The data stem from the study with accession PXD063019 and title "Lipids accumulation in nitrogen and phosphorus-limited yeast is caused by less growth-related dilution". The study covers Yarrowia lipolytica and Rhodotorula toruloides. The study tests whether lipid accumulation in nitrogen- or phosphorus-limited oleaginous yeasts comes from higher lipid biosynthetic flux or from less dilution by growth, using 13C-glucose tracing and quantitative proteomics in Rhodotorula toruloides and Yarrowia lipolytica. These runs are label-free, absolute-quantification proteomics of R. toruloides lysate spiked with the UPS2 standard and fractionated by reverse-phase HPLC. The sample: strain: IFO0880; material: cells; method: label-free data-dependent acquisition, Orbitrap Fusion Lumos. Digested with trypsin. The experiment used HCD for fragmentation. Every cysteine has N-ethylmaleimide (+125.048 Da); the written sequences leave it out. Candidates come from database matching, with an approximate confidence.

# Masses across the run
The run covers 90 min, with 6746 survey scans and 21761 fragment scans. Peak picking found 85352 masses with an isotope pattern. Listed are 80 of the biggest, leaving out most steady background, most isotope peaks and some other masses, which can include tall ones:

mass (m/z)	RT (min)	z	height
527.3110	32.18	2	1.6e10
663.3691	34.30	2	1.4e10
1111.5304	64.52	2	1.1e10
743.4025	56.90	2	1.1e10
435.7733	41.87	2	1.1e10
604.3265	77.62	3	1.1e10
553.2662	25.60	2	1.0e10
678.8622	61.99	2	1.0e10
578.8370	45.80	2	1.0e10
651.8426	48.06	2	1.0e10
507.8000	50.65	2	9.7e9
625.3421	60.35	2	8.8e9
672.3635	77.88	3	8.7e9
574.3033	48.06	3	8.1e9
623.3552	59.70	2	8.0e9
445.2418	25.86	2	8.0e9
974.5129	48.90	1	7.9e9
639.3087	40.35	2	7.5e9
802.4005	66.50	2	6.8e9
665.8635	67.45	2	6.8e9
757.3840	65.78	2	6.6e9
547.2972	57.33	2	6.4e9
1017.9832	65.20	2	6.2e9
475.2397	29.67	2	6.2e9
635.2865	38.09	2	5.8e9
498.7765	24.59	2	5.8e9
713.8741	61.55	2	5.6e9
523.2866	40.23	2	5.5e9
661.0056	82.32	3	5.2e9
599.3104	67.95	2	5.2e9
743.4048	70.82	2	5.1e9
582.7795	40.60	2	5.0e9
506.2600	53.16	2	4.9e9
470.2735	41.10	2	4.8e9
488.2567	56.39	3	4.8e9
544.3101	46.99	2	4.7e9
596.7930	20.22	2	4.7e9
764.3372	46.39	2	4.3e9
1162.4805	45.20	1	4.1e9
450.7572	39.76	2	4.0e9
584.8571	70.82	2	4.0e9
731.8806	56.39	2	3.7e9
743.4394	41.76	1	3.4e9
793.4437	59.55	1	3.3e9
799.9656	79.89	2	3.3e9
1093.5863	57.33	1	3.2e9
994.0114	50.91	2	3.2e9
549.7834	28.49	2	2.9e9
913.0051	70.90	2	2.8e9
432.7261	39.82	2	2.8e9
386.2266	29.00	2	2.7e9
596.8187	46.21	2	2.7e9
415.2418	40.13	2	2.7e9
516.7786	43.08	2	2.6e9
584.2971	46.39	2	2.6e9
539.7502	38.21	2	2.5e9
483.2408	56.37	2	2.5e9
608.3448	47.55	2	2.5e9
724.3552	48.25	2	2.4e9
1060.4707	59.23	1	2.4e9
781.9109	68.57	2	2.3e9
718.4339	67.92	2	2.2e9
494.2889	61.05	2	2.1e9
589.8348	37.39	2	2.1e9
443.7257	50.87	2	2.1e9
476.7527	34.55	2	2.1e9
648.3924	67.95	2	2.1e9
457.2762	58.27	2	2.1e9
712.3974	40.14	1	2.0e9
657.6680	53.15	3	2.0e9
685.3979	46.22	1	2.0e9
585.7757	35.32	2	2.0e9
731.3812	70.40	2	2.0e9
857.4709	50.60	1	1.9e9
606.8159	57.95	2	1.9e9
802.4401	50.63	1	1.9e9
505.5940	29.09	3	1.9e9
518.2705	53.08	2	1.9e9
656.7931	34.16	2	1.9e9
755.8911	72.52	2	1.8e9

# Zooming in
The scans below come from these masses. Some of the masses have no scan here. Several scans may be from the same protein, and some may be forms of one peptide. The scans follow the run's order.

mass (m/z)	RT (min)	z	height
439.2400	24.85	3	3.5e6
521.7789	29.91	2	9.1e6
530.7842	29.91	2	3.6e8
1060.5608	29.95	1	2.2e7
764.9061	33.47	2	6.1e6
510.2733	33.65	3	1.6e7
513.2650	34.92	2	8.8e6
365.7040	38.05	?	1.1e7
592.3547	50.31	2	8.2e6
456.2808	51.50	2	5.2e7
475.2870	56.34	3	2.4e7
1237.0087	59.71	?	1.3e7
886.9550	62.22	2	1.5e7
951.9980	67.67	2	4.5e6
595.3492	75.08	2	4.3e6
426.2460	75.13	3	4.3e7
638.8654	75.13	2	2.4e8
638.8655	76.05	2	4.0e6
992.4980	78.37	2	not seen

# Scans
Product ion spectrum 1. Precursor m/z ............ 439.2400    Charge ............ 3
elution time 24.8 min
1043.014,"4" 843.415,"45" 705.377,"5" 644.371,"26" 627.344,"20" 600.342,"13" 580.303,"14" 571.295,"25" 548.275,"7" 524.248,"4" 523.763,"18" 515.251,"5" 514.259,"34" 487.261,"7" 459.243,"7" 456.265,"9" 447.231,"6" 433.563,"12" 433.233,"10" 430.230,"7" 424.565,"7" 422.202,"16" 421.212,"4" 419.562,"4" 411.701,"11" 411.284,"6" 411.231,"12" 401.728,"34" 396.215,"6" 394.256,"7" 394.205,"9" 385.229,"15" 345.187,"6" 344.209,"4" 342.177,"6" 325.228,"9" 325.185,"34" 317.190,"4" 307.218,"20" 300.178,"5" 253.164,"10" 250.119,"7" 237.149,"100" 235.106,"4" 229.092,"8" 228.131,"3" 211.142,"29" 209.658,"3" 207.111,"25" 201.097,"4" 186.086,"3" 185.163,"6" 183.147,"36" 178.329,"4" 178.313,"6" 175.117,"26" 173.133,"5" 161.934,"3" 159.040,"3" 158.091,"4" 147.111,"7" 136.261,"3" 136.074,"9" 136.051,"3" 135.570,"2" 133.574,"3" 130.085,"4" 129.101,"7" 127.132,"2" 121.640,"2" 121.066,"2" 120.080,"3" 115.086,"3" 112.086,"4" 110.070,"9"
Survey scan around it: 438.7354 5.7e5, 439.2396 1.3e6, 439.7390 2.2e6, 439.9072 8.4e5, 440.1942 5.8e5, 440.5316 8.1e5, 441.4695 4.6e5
Interpretation: LREDITDAARR
Chance of being right: 0.99
Protein: BY PROTMAP: gi|472581761|gb|EMS19476.1| anucleate primary sterigmata protein b [Rhodosporidium toruloides NP11] gi|647402497|emb|CDR48730.1| RHTO0S20e00122g1_1 [Rhodosporidium toruloides] (FGENESH: predicted gene_15.2, A0A0K3CQX1)
Annotation: y4^2 237.149; b7 843.415; y7^2 401.728; b4 514.259; y1 175.117; b10^2 571.295; b5 627.344; y9^2 523.763; y3-NH3 385.229; p-NH3^3 433.563; b2-NH3 253.164; p-H2O^3 433.233; y4-NH3 456.265; y8^2 459.243; y6^2 345.187; y9-NH3^2 515.251; y1-NH3 158.091; imm. R-NH3 112.086

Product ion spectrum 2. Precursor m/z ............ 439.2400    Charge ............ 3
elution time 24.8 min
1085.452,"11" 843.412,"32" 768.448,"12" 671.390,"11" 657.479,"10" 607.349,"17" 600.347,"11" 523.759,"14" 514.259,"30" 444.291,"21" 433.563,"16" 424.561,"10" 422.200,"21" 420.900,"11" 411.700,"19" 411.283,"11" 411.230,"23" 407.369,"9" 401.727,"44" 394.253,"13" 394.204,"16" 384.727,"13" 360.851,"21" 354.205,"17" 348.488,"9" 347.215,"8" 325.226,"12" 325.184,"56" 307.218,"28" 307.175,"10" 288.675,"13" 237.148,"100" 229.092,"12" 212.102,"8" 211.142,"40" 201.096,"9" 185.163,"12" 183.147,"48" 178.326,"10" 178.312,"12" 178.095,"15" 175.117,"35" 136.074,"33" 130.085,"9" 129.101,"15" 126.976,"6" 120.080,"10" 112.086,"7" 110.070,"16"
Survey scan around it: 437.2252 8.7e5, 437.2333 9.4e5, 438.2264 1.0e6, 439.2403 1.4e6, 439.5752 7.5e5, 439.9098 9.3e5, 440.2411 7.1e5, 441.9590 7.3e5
Same precursor as scan 1 and at about the same time. Recurring here: that scan's b4, b7, y1, y4^2, y7^2 and y9^2.
Interpretation: LREDITDAARR
Chance of being right: 0.90
Protein: BY PROTMAP: gi|472581761|gb|EMS19476.1| anucleate primary sterigmata protein b [Rhodosporidium toruloides NP11] gi|647402497|emb|CDR48730.1| RHTO0S20e00122g1_1 [Rhodosporidium toruloides] (FGENESH: predicted gene_15.2, A0A0K3CQX1)
Annotation: y4^2 237.148; y7^2 401.727; y1 175.117; b7 843.412; b4 514.259; p-NH3^3 433.563; y9^2 523.759; imm. R-NH3 112.086

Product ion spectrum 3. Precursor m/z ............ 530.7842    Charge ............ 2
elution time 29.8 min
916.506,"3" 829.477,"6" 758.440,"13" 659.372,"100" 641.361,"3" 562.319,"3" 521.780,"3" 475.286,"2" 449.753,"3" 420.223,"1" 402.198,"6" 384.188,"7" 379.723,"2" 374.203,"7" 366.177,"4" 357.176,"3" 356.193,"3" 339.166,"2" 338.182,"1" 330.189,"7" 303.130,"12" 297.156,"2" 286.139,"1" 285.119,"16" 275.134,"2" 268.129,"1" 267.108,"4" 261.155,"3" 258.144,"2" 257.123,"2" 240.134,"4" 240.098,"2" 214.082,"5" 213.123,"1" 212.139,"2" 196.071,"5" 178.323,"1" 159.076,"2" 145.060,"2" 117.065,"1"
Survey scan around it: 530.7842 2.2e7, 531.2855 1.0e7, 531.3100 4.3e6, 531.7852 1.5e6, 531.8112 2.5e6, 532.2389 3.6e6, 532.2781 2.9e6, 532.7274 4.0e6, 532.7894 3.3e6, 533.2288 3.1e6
Interpretation: GSSAVPSTLGGK
Chance of being right: 0.99
Protein: Adenylyl cyclase-associated protein (AAT19DRAFT_15337, A0A2T0A6Z2)
Annotation: y7 659.372; b4-H2O 285.119; y8 758.440; b4 303.130; y7^2 330.189; b5-H2O 384.188; a5 374.203; b5 402.198; y9 829.477; b3-H2O 214.082; int. SAV-H2O 240.134; p-H2O^2 521.780; y10 916.506; y10-H2O^2 449.753; y7-H2O 641.361; y6 562.319; y3 261.155; a4 275.134; int. SAV 258.144; y8^2 379.723; y5 475.286; b2 145.060; int. SA 159.076; int. PST 286.139; int. PST-H2O 268.129; a2 117.065

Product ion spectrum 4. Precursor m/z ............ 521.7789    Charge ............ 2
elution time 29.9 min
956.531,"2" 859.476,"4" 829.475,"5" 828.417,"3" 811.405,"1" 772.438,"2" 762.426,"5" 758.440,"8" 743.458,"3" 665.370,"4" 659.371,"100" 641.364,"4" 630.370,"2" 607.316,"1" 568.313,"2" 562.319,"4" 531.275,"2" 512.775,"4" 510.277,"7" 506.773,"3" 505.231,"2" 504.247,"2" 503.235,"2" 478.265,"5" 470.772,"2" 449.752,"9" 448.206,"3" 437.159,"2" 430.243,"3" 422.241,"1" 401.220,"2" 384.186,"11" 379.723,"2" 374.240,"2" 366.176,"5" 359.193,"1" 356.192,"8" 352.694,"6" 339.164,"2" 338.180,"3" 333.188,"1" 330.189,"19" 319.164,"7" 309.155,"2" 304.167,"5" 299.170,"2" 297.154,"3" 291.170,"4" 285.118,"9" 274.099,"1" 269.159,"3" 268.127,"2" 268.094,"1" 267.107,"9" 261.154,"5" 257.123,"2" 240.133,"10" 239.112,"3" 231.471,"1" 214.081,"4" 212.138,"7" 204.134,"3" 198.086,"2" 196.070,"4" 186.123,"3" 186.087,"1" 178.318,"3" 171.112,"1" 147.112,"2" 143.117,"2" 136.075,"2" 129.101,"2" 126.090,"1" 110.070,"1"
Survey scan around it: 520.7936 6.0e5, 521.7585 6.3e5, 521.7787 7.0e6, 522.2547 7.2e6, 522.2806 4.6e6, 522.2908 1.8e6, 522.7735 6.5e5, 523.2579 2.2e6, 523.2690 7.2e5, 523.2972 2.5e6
Against scan 3, the neutral mass is about 18.01 Da lighter. Shared peaks include scan 3's y3, y6, y7, y7^2, y8, y8^2 and y9. Shifted by that mass: that scan's b4 to 285.118, b5 to 384.186.
Interpretation: GSS[-18.0106]AVPSTLGGK
Chance of being right: 0.75
Other contenders: GS[-18.0106]SAVPSTLGGK (confidence 0.15)
Protein: Adenylyl cyclase-associated protein (AAT19DRAFT_15337, A0A2T0A6Z2)
Annotation, assuming the first: y7 659.371; y7^2 330.189; b5 384.186; int. S[-18.0106]AV 240.133; y10^2 449.752; b4 285.118; b4-H2O 267.107; y8 758.440; a5 356.192; y9 829.475; y3 261.154; b5-H2O 366.176; p-H2O^2 512.775; b3 214.081; b3-H2O 196.070; y6 562.319; y7-H2O 641.364; y2-H2O 186.123; y2 204.134; y1 147.112; y8^2 379.723; y1-H2O 129.101; y4 374.240; a4 257.123; int. AV-CO 143.117; int. STLG 359.193; a3 186.087; int. AV 171.112

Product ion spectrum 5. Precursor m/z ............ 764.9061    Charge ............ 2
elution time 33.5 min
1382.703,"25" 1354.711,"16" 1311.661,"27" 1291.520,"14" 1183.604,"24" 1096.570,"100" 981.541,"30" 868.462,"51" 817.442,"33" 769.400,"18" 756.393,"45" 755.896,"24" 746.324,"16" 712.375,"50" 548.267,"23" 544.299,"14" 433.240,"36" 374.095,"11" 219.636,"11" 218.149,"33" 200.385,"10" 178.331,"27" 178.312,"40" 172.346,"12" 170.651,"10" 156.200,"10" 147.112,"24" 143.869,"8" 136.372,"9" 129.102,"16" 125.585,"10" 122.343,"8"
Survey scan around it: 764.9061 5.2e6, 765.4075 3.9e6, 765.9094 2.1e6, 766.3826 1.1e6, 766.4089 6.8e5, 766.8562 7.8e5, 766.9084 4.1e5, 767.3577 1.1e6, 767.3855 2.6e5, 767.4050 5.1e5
Interpretation: RAQQLDGVIDSQAK
Chance of being right: 0.99
Protein: BY PROTMAP: gi|472581761|gb|EMS19476.1| anucleate primary sterigmata protein b [Rhodosporidium toruloides NP11] gi|647402497|emb|CDR48730.1| RHTO0S20e00122g1_1 [Rhodosporidium toruloides] (FGENESH: predicted gene_15.2, A0A0K3CQX1)
Annotation: b10 1096.570; b8 868.462; b6 712.375; p-NH3^2 756.393; y4 433.240; y2 218.149; y8 817.442; b9 981.541; b12 1311.661; b13 1382.703; p-H2O^2 755.896; b11 1183.604; y1 147.112; y5 548.267; b7 769.400; y1-H2O 129.102; y13-H2O 1354.711

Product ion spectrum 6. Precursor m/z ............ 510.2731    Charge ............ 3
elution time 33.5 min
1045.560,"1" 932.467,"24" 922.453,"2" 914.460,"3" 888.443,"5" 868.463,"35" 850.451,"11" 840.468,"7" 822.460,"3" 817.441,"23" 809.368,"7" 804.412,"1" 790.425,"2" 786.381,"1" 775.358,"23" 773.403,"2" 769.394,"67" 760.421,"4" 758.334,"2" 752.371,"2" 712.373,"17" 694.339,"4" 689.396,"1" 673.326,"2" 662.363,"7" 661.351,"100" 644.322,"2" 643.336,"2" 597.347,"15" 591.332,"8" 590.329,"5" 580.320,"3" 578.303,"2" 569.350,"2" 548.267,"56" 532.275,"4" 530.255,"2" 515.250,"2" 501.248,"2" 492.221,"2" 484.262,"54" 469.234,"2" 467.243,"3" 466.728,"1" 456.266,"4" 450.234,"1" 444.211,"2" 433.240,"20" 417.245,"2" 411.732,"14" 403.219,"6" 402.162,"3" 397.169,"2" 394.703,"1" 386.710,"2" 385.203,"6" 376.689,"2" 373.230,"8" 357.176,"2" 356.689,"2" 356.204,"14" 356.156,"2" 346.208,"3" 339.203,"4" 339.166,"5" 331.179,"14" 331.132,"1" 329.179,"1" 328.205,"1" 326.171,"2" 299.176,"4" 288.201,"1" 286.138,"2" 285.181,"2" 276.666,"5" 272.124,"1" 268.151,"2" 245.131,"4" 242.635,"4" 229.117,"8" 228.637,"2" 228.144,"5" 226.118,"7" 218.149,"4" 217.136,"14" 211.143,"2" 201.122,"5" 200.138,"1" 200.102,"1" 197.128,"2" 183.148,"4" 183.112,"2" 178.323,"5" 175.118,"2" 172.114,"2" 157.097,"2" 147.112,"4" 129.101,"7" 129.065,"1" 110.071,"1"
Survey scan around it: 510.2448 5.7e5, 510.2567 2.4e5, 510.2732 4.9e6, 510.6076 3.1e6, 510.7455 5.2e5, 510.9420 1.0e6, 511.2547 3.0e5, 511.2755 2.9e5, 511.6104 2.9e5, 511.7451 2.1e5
The same neutral mass as scan 5, at another charge and at about the same time. The peaks in common include that scan's b6, b7, b8, y1, y2, y4, y5 and y8.
Interpretation: RAQQLDGVIDSQAK
Chance of being right: 0.99
Protein: BY PROTMAP: gi|472581761|gb|EMS19476.1| anucleate primary sterigmata protein b [Rhodosporidium toruloides NP11] gi|647402497|emb|CDR48730.1| RHTO0S20e00122g1_1 [Rhodosporidium toruloides] (FGENESH: predicted gene_15.2, A0A0K3CQX1)
Annotation: y6 661.351; b7 769.394; y5 548.267; b4 484.262; b8 868.463; y9 932.467; y8 817.441; y4 433.240; b6 712.373; b5 597.347; y6^2 331.179; b3 356.204; b8-H2O 850.451; int. LD 229.117; y1-H2O 129.101; a8 840.468; b7^2 385.203; y2-NH3 201.122; b2 228.144; b5^2 299.176; y7 760.421; y2 218.149; y1 147.112; b4^2 242.635; a4 456.266; b5-NH3 580.320; int. DSQA 402.162; y3 346.208; y9-H2O 914.460; a5 569.350; y6-H2O 643.336; b7-NH3 752.371; b6^2 356.689; int. LDG 286.138; int. GV 157.097; y5-H2O 530.255; int. QLD 357.176; y11-H2O^2 578.303; b7-NH3^2 376.689; int. IDSQ 444.211; y6-NH3 644.322; y3-NH3 329.179; a3 328.205; int. AQ 200.102; y10 1045.560; y2-H2O 200.138; int. DGV 272.124

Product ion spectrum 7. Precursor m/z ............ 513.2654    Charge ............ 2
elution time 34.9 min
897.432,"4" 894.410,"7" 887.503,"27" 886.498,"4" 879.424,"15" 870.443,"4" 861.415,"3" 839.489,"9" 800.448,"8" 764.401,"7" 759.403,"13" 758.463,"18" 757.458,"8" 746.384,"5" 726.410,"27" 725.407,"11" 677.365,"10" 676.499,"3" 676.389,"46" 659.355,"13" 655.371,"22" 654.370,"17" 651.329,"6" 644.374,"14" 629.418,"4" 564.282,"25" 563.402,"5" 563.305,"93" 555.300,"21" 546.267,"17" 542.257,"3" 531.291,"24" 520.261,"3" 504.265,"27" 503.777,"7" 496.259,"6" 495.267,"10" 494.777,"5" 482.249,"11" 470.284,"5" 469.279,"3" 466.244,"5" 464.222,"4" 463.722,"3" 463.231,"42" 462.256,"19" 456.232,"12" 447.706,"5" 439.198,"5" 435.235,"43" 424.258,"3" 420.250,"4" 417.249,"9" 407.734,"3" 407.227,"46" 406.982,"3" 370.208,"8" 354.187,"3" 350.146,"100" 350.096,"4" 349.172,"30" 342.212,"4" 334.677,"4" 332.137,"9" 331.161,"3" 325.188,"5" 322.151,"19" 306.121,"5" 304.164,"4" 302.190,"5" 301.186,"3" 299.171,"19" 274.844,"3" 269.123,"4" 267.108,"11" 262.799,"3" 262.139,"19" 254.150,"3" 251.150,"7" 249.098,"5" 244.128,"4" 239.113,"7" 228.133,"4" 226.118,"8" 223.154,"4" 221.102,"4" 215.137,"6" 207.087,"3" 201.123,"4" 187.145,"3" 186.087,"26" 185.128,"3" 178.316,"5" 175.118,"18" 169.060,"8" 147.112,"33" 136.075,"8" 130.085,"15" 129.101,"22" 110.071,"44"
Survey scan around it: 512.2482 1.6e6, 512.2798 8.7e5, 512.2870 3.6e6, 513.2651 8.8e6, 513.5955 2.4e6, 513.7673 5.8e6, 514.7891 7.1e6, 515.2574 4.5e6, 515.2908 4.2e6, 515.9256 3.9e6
Interpretation: [-17.0265]-QTHITLSDK
Chance of being right: 0.99
Protein: BY PROTMAP: gi|472581761|gb|EMS19476.1| anucleate primary sterigmata protein b [Rhodosporidium toruloides NP11] gi|647402497|emb|CDR48730.1| RHTO0S20e00122g1_1 [Rhodosporidium toruloides] (FGENESH: predicted gene_15.2, A0A0K3CQX1)
Annotation: b3 350.146; y5 563.305; y6 676.389; y7^2 407.227; imm. H 110.071; a4 435.235; b4 463.231; y1 147.112; y3 349.172; p-H2O^2 504.265; b5 564.282; y1-H2O 129.101; y2 262.139; a3 322.151; y4 462.256; b5-H2O 546.267; b8 879.424; y1-NH3 130.085; b6-H2O 659.355; b6 677.365; b3-H2O 332.137; int. TH 239.113; int. HI 251.150; b7 764.401; int. IT 215.137; b7-H2O 746.384; int. LS 201.123; y2-H2O 244.128; int. HI-CO 223.154; int. TH-H2O 221.102; b8-H2O 861.415; y3-H2O 331.161; int. IT-CO 187.145

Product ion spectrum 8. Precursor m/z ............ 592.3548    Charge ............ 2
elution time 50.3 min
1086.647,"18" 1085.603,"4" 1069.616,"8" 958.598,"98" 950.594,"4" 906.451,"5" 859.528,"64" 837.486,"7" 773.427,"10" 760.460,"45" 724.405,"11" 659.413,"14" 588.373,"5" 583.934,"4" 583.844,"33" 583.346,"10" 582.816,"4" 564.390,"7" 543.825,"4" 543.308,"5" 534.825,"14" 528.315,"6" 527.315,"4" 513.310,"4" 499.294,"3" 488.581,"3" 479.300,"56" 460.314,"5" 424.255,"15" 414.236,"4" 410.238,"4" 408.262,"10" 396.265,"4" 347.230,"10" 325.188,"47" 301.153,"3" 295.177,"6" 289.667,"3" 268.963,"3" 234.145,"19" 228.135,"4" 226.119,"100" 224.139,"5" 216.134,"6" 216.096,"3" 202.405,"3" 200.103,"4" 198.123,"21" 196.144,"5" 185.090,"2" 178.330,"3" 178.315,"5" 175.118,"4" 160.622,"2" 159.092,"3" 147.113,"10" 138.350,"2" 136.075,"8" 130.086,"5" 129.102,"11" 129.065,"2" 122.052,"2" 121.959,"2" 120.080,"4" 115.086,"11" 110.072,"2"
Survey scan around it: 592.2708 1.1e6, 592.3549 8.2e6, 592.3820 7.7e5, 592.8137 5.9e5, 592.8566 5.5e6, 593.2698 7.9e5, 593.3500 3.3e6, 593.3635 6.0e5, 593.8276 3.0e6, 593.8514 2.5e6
Interpretation: PQVVTAQILSK
Chance of being right: 0.99
Protein: Armadillo-type fold (AAT19DRAFT_15837, A0A2T0A4Y7)
Annotation: b2 226.119; y9 958.598; y8 859.528; b3 325.188; y7 760.460; p-NH3^2 583.844; a2 198.123; y2 234.145; y10 1086.647; b4 424.255; y10-H2O^2 534.825; y6 659.413; y1-H2O 129.102; b7 724.405; y3 347.230; y1 147.113; p-H2O^2 583.346; y10-NH3 1069.616; b8 837.486; y2-H2O 216.134; y4 460.314; y5 588.373; y1-NH3 130.086; int. TAQI 414.236; y10^2 543.825; int. QV 228.135; int. AQ 200.103; a4 396.265; int. TAQ 301.153

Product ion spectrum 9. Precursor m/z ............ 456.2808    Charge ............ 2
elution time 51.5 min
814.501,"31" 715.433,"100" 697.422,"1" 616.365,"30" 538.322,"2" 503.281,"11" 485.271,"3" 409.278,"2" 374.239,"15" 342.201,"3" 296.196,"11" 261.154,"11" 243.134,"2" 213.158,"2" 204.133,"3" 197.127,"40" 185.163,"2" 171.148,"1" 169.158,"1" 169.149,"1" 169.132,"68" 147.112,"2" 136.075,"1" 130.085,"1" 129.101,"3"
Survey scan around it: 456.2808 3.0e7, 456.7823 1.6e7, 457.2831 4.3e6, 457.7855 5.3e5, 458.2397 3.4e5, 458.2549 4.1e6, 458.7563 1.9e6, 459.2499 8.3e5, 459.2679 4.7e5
Interpretation: PVVLELGGK
Chance of being right: 0.90
Annotation: y7 715.433; a2 169.132; b2 197.127; y8 814.501; y6 616.365; y4 374.239; y5 503.281; y3 261.154; b3 296.196; int. VLE 342.201; y2 204.133; y1-H2O 129.101; y5-H2O 485.271; y1 147.112; b5 538.322; int. VL 213.158; int. VL-CO 185.163; b4 409.278; int. LE 243.134; y7-H2O 697.422; y1-NH3 130.085

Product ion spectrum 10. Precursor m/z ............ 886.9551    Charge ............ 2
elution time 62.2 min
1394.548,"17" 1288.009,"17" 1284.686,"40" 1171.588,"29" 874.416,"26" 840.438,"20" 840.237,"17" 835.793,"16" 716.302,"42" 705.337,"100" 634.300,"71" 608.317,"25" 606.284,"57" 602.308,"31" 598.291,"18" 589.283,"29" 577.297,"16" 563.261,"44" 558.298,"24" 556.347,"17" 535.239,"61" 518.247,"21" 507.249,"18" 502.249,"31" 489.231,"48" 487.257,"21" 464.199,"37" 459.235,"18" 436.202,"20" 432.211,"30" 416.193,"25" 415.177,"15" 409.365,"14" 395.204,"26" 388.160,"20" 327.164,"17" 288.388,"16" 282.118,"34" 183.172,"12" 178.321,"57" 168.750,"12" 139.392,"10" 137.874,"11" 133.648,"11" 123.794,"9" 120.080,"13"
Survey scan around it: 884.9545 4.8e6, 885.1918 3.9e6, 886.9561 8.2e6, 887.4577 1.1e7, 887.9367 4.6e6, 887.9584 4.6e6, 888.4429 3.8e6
Interpretation: LPTSSPQYPTVIGPTQS
Chance of being right: 0.75
Protein: Adenylyl cyclase-associated protein (AAT19DRAFT_15337, A0A2T0A6Z2), if the peptide is right
Annotation: y5 489.231; b12 1284.686; y6 602.308; y4 432.211; b11 1171.588; b8 874.416; y4-NH3 415.177

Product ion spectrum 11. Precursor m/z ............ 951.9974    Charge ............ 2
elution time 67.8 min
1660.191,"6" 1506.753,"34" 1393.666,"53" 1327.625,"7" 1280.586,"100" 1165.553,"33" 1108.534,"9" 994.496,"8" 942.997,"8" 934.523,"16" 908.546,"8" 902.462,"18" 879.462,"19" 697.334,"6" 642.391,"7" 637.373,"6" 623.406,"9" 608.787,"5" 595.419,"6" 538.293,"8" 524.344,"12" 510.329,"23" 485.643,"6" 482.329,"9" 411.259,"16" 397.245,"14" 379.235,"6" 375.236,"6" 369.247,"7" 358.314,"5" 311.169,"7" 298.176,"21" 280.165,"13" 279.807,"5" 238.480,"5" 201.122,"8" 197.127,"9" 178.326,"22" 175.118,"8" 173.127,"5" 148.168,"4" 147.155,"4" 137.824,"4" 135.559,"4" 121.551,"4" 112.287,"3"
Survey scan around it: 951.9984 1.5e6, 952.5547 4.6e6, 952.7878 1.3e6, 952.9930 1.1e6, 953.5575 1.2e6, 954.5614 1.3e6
Interpretation: VPTVLLDGNDGGQVYLSR
Chance of being right: 0.99
Protein: Adenylyl cyclase-associated protein (AAT19DRAFT_15337, A0A2T0A6Z2)
Annotation: y12 1280.586; y13 1393.666; y14 1506.753; y11 1165.553; b5 510.329; b3 298.176; y8 879.462; y17^2 902.462; int. PTVL 411.259; b4 397.245; b3-H2O 280.165; int. PTVLL 524.344; a5 482.329; b2 197.127; b6 623.406; y10 1108.534; y4 538.293; int. TV 201.122; y9 994.496; y1 175.118; p-H2O^2 942.997; a4 369.247; y13^2 697.334; a6 595.419; b4-H2O 379.235; y3 375.236; y5 637.373; int. TV-CO 173.127

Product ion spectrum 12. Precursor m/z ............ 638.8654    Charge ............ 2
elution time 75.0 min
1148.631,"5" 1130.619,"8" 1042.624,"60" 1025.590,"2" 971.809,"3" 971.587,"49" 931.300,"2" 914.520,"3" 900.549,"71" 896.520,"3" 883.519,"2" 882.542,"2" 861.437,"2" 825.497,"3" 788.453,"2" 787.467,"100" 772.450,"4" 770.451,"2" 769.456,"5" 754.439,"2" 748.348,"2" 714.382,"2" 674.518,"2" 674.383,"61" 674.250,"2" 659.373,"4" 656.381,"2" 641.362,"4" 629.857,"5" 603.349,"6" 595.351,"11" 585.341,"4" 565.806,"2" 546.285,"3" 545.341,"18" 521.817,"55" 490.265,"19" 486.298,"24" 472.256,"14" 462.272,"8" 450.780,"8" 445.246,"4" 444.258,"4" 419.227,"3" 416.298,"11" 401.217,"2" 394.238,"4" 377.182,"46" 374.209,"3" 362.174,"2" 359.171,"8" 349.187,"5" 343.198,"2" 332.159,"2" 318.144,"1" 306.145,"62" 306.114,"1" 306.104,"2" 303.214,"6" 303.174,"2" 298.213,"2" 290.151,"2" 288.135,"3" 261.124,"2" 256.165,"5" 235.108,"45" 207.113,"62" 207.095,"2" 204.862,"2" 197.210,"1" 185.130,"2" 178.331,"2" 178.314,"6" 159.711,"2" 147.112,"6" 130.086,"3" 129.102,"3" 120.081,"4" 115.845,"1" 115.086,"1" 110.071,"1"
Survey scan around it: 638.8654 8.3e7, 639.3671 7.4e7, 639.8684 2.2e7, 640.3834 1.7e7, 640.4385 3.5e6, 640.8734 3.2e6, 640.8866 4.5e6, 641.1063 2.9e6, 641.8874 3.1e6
Interpretation: SFAALLEELRK
Chance of being right: 0.99
Protein: Adenylyl cyclase-associated protein (AAT19DRAFT_15337, A0A2T0A6Z2)
Annotation: y6 787.467; y7 900.549; a2 207.113; b3 306.145; y5 674.383; y9 1042.624; y9^2 521.817; y8 971.587; b4 377.182; b2 235.108; y8^2 486.298; b5 490.265; y4 545.341; b5-H2O 472.256; y10^2 595.351; y3 416.298; b10 1130.619; y7^2 450.780; a5 462.272; b4-H2O 359.171; y1 147.112; y2 303.214; b6 603.349; y6-H2O 769.456; a4 349.187; p-H2O^2 629.857; int. AAL 256.165; y6^2 394.238; b6-H2O 585.341; imm. F 120.081; b3-H2O 288.135; y1-H2O 129.102; y1-NH3 130.086; y7-H2O 882.542; b7-H2O 714.382; b8 861.437; y7-NH3 883.519; y9-NH3 1025.590; int. FAA 290.151; int. ALL 298.213; int. AL 185.130

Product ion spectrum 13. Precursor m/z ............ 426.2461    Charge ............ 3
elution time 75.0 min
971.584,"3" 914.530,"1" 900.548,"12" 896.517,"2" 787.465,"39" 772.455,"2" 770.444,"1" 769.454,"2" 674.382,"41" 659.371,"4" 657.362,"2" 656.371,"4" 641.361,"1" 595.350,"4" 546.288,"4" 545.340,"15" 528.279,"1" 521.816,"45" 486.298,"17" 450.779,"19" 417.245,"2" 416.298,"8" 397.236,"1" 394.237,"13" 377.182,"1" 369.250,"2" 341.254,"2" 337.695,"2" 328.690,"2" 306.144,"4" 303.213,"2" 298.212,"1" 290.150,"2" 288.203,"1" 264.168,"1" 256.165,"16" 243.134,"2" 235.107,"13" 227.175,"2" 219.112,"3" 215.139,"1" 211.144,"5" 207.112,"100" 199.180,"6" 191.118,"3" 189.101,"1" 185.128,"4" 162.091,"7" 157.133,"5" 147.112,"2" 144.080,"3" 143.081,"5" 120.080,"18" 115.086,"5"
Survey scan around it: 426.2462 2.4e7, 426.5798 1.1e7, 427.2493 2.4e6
The same neutral mass as scan 12, at another charge and at about the same time. The peaks in common include scan 12's y6, y6^2, y7, y7^2, y8, y8^2, y9^2 and y10^2.
Interpretation: SFAALLEELRK
Chance of being right: 0.99
Protein: Adenylyl cyclase-associated protein (AAT19DRAFT_15337, A0A2T0A6Z2)
Annotation: a2 207.112; y9^2 521.816; y5 674.382; y6 787.465; y7^2 450.779; imm. F 120.080; y8^2 486.298; int. AAL 256.165; y4 545.340; y6^2 394.237; b2 235.107; y7 900.548; y3 416.298; int. LL-CO 199.180; int. AL-CO 157.133; int. AA-CO 115.086; int. AA 143.081; y5-H2O 656.371; b3 306.144; y10^2 595.350; int. AL 185.128; int. FA 219.112; int. FA-CO 191.118; y8 971.584; int. FAA 290.150; y2 303.213; int. LL 227.175; int. LE 243.134; y5-H2O^2 328.690; int. AALL 369.250; y6-H2O 769.454; y5-NH3 657.362; y1 147.112; y5^2 337.695; int. EELR 528.279; b4 377.182; y6-NH3 770.444; int. ALL 298.212; y10^3 397.236; int. LE-CO 215.139; y4-H2O^2 264.168

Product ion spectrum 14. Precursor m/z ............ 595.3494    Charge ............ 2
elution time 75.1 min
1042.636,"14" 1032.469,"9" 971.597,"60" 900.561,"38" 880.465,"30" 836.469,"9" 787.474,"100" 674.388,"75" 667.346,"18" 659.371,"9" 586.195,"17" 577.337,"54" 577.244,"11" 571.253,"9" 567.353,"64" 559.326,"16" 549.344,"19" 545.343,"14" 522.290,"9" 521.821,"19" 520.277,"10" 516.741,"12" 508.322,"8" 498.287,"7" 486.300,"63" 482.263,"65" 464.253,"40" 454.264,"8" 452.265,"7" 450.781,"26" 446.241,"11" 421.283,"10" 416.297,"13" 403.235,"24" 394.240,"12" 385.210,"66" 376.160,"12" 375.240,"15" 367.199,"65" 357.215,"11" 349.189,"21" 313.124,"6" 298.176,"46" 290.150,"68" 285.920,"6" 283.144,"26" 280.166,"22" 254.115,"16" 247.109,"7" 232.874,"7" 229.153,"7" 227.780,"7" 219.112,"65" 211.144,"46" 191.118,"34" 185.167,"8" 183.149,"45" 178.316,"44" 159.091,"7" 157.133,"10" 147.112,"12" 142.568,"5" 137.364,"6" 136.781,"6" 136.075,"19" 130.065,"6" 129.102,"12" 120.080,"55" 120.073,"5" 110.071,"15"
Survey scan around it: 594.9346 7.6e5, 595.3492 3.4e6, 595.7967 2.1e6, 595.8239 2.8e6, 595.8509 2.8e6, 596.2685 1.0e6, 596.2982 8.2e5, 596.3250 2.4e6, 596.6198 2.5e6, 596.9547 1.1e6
Compared with scan 12, the neutral mass is about 87.03 Da lighter. The peaks in common include that scan's y6, y6^2, y7, y7^2, y8, y8^2, y9 and y9^2. Moved by the same mass: that scan's b3 to 219.112 (b2 here), b4 to 290.150 (b3 here), b5 to 403.235 (b4 here).
Interpretation: FAALLEELRK
Chance of being right: 0.99
Protein: Adenylyl cyclase-associated protein (AAT19DRAFT_15337, A0A2T0A6Z2)
Annotation: y6 787.474; y5 674.388; b3 290.150; b2 219.112; y8^2 486.300; y8 971.597; imm. F 120.080; y7 900.561; a2 191.118; y7^2 450.781; b4 403.235; y9^2 521.821; a4 375.240; y9 1042.636; y4 545.343; y3 416.297; y1 147.112; y1-H2O 129.102; y6^2 394.240; b9^2 522.290

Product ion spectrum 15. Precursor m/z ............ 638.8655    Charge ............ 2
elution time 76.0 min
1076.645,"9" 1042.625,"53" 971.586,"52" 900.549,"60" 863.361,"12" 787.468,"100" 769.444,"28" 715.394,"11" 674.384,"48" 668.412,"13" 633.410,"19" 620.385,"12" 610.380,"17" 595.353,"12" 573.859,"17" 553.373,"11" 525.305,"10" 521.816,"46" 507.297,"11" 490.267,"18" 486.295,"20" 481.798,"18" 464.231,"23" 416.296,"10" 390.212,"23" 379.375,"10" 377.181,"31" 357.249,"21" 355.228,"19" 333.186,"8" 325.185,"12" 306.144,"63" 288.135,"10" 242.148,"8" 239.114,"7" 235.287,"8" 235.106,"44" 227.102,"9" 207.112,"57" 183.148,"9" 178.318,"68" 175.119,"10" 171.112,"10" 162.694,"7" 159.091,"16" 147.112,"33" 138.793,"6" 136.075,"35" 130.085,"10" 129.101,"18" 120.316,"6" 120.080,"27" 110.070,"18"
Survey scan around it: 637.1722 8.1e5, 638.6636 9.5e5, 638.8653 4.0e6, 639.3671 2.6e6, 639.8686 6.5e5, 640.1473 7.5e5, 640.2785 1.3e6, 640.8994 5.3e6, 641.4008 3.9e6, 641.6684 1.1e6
The same neutral mass as scan 13, in a different charge state. Shared peaks include scan 13's y3, y5, y6, y7, y8, y8^2, y9^2 and y10^2.
Interpretation: SFAALLEELRK
Chance of being right: 0.99
Protein: Adenylyl cyclase-associated protein (AAT19DRAFT_15337, A0A2T0A6Z2)
Annotation: y6 787.468; b3 306.144; y7 900.549; a2 207.112; y9 1042.625; y8 971.586; y5 674.384; y9^2 521.816; b2 235.106; y1 147.112; b4 377.181; y6-H2O 769.444; imm. F 120.080; y8^2 486.295; b5 490.267; y1-H2O 129.101; y10^2 595.353; y1-NH3 130.085; y3 416.296; b3-H2O 288.135

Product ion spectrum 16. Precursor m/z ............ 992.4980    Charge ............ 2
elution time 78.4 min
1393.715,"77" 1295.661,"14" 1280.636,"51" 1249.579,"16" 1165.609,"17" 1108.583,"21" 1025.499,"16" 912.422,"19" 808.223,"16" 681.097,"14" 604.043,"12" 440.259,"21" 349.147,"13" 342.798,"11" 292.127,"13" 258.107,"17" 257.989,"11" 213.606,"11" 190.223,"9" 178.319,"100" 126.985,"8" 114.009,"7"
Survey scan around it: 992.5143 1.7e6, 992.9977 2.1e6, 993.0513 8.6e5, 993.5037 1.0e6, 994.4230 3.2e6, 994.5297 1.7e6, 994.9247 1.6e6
Interpretation: GYQELIDGPLATYESLSK
Chance of being right: 0.90
Protein: Adenylyl cyclase-associated protein (AAT19DRAFT_15337, A0A2T0A6Z2)
Annotation: y13 1393.715; y12 1280.636; y10 1108.583; y11 1165.609; b3 349.147

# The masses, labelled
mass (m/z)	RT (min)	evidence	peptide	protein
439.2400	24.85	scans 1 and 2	LREDITDAARR	BY PROTMAP: gi|472581761|gb|EMS19476.1| anucleate primary sterigmata protein b [Rhodosporidium toruloides NP11] gi|647402497|emb|CDR48730.1| RHTO0S20e00122g1_1 [Rhodosporidium toruloides] (A0A0K3CQX1)
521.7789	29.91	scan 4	GSS[-18.0106]AVPSTLGGK (site uncertain)	Adenylyl cyclase-associated protein (A0A2T0A6Z2)
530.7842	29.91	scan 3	GSSAVPSTLGGK	Adenylyl cyclase-associated protein (A0A2T0A6Z2)
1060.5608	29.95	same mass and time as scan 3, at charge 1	GSSAVPSTLGGK	Adenylyl cyclase-associated protein (A0A2T0A6Z2)
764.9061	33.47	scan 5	RAQQLDGVIDSQAK	BY PROTMAP: gi|472581761|gb|EMS19476.1| anucleate primary sterigmata protein b [Rhodosporidium toruloides NP11] gi|647402497|emb|CDR48730.1| RHTO0S20e00122g1_1 [Rhodosporidium toruloides] (A0A0K3CQX1)
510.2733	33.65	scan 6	RAQQLDGVIDSQAK	BY PROTMAP: gi|472581761|gb|EMS19476.1| anucleate primary sterigmata protein b [Rhodosporidium toruloides NP11] gi|647402497|emb|CDR48730.1| RHTO0S20e00122g1_1 [Rhodosporidium toruloides] (A0A0K3CQX1)
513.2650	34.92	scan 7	[-17.0265]-QTHITLSDK	BY PROTMAP: gi|472581761|gb|EMS19476.1| anucleate primary sterigmata protein b [Rhodosporidium toruloides NP11] gi|647402497|emb|CDR48730.1| RHTO0S20e00122g1_1 [Rhodosporidium toruloides] (A0A0K3CQX1)
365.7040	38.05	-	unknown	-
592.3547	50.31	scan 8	PQVVTAQILSK	Armadillo-type fold (A0A2T0A4Y7)
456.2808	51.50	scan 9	PVVLELGGK	-
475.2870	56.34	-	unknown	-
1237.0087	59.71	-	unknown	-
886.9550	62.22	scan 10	LPTSSPQYPTVIGPTQS (uncertain)	Adenylyl cyclase-associated protein (A0A2T0A6Z2), if the peptide is right
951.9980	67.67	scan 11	VPTVLLDGNDGGQVYLSR	Adenylyl cyclase-associated protein (A0A2T0A6Z2)
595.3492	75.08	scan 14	FAALLEELRK	Adenylyl cyclase-associated protein (A0A2T0A6Z2)
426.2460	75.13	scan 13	SFAALLEELRK	Adenylyl cyclase-associated protein (A0A2T0A6Z2)
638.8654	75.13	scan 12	SFAALLEELRK	Adenylyl cyclase-associated protein (A0A2T0A6Z2)
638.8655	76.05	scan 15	SFAALLEELRK	Adenylyl cyclase-associated protein (A0A2T0A6Z2)
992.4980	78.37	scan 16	GYQELIDGPLATYESLSK	Adenylyl cyclase-associated protein (A0A2T0A6Z2)

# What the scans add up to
- Scans 1, 2, 5, 6 and 7: 3 peptides of BY PROTMAP: gi|472581761|gb|EMS19476.1| anucleate primary sterigmata protein b [Rhodosporidium toruloides NP11] gi|647402497|emb|CDR48730.1| RHTO0S20e00122g1_1 [Rhodosporidium toruloides] (FGENESH: predicted gene_15.2, A0A0K3CQX1). These scans cover residues 864-872 and 1164-1187 of its 1194 residues.
- Scans 3, 4, 11, 12, 13, 14, 15 and 16: 5 peptides of Adenylyl cyclase-associated protein (AAT19DRAFT_15337, A0A2T0A6Z2). These scans cover residues 84-101, 225-235, 340-351 and 452-469 of its 525 residues. Scan 10 may belong here too.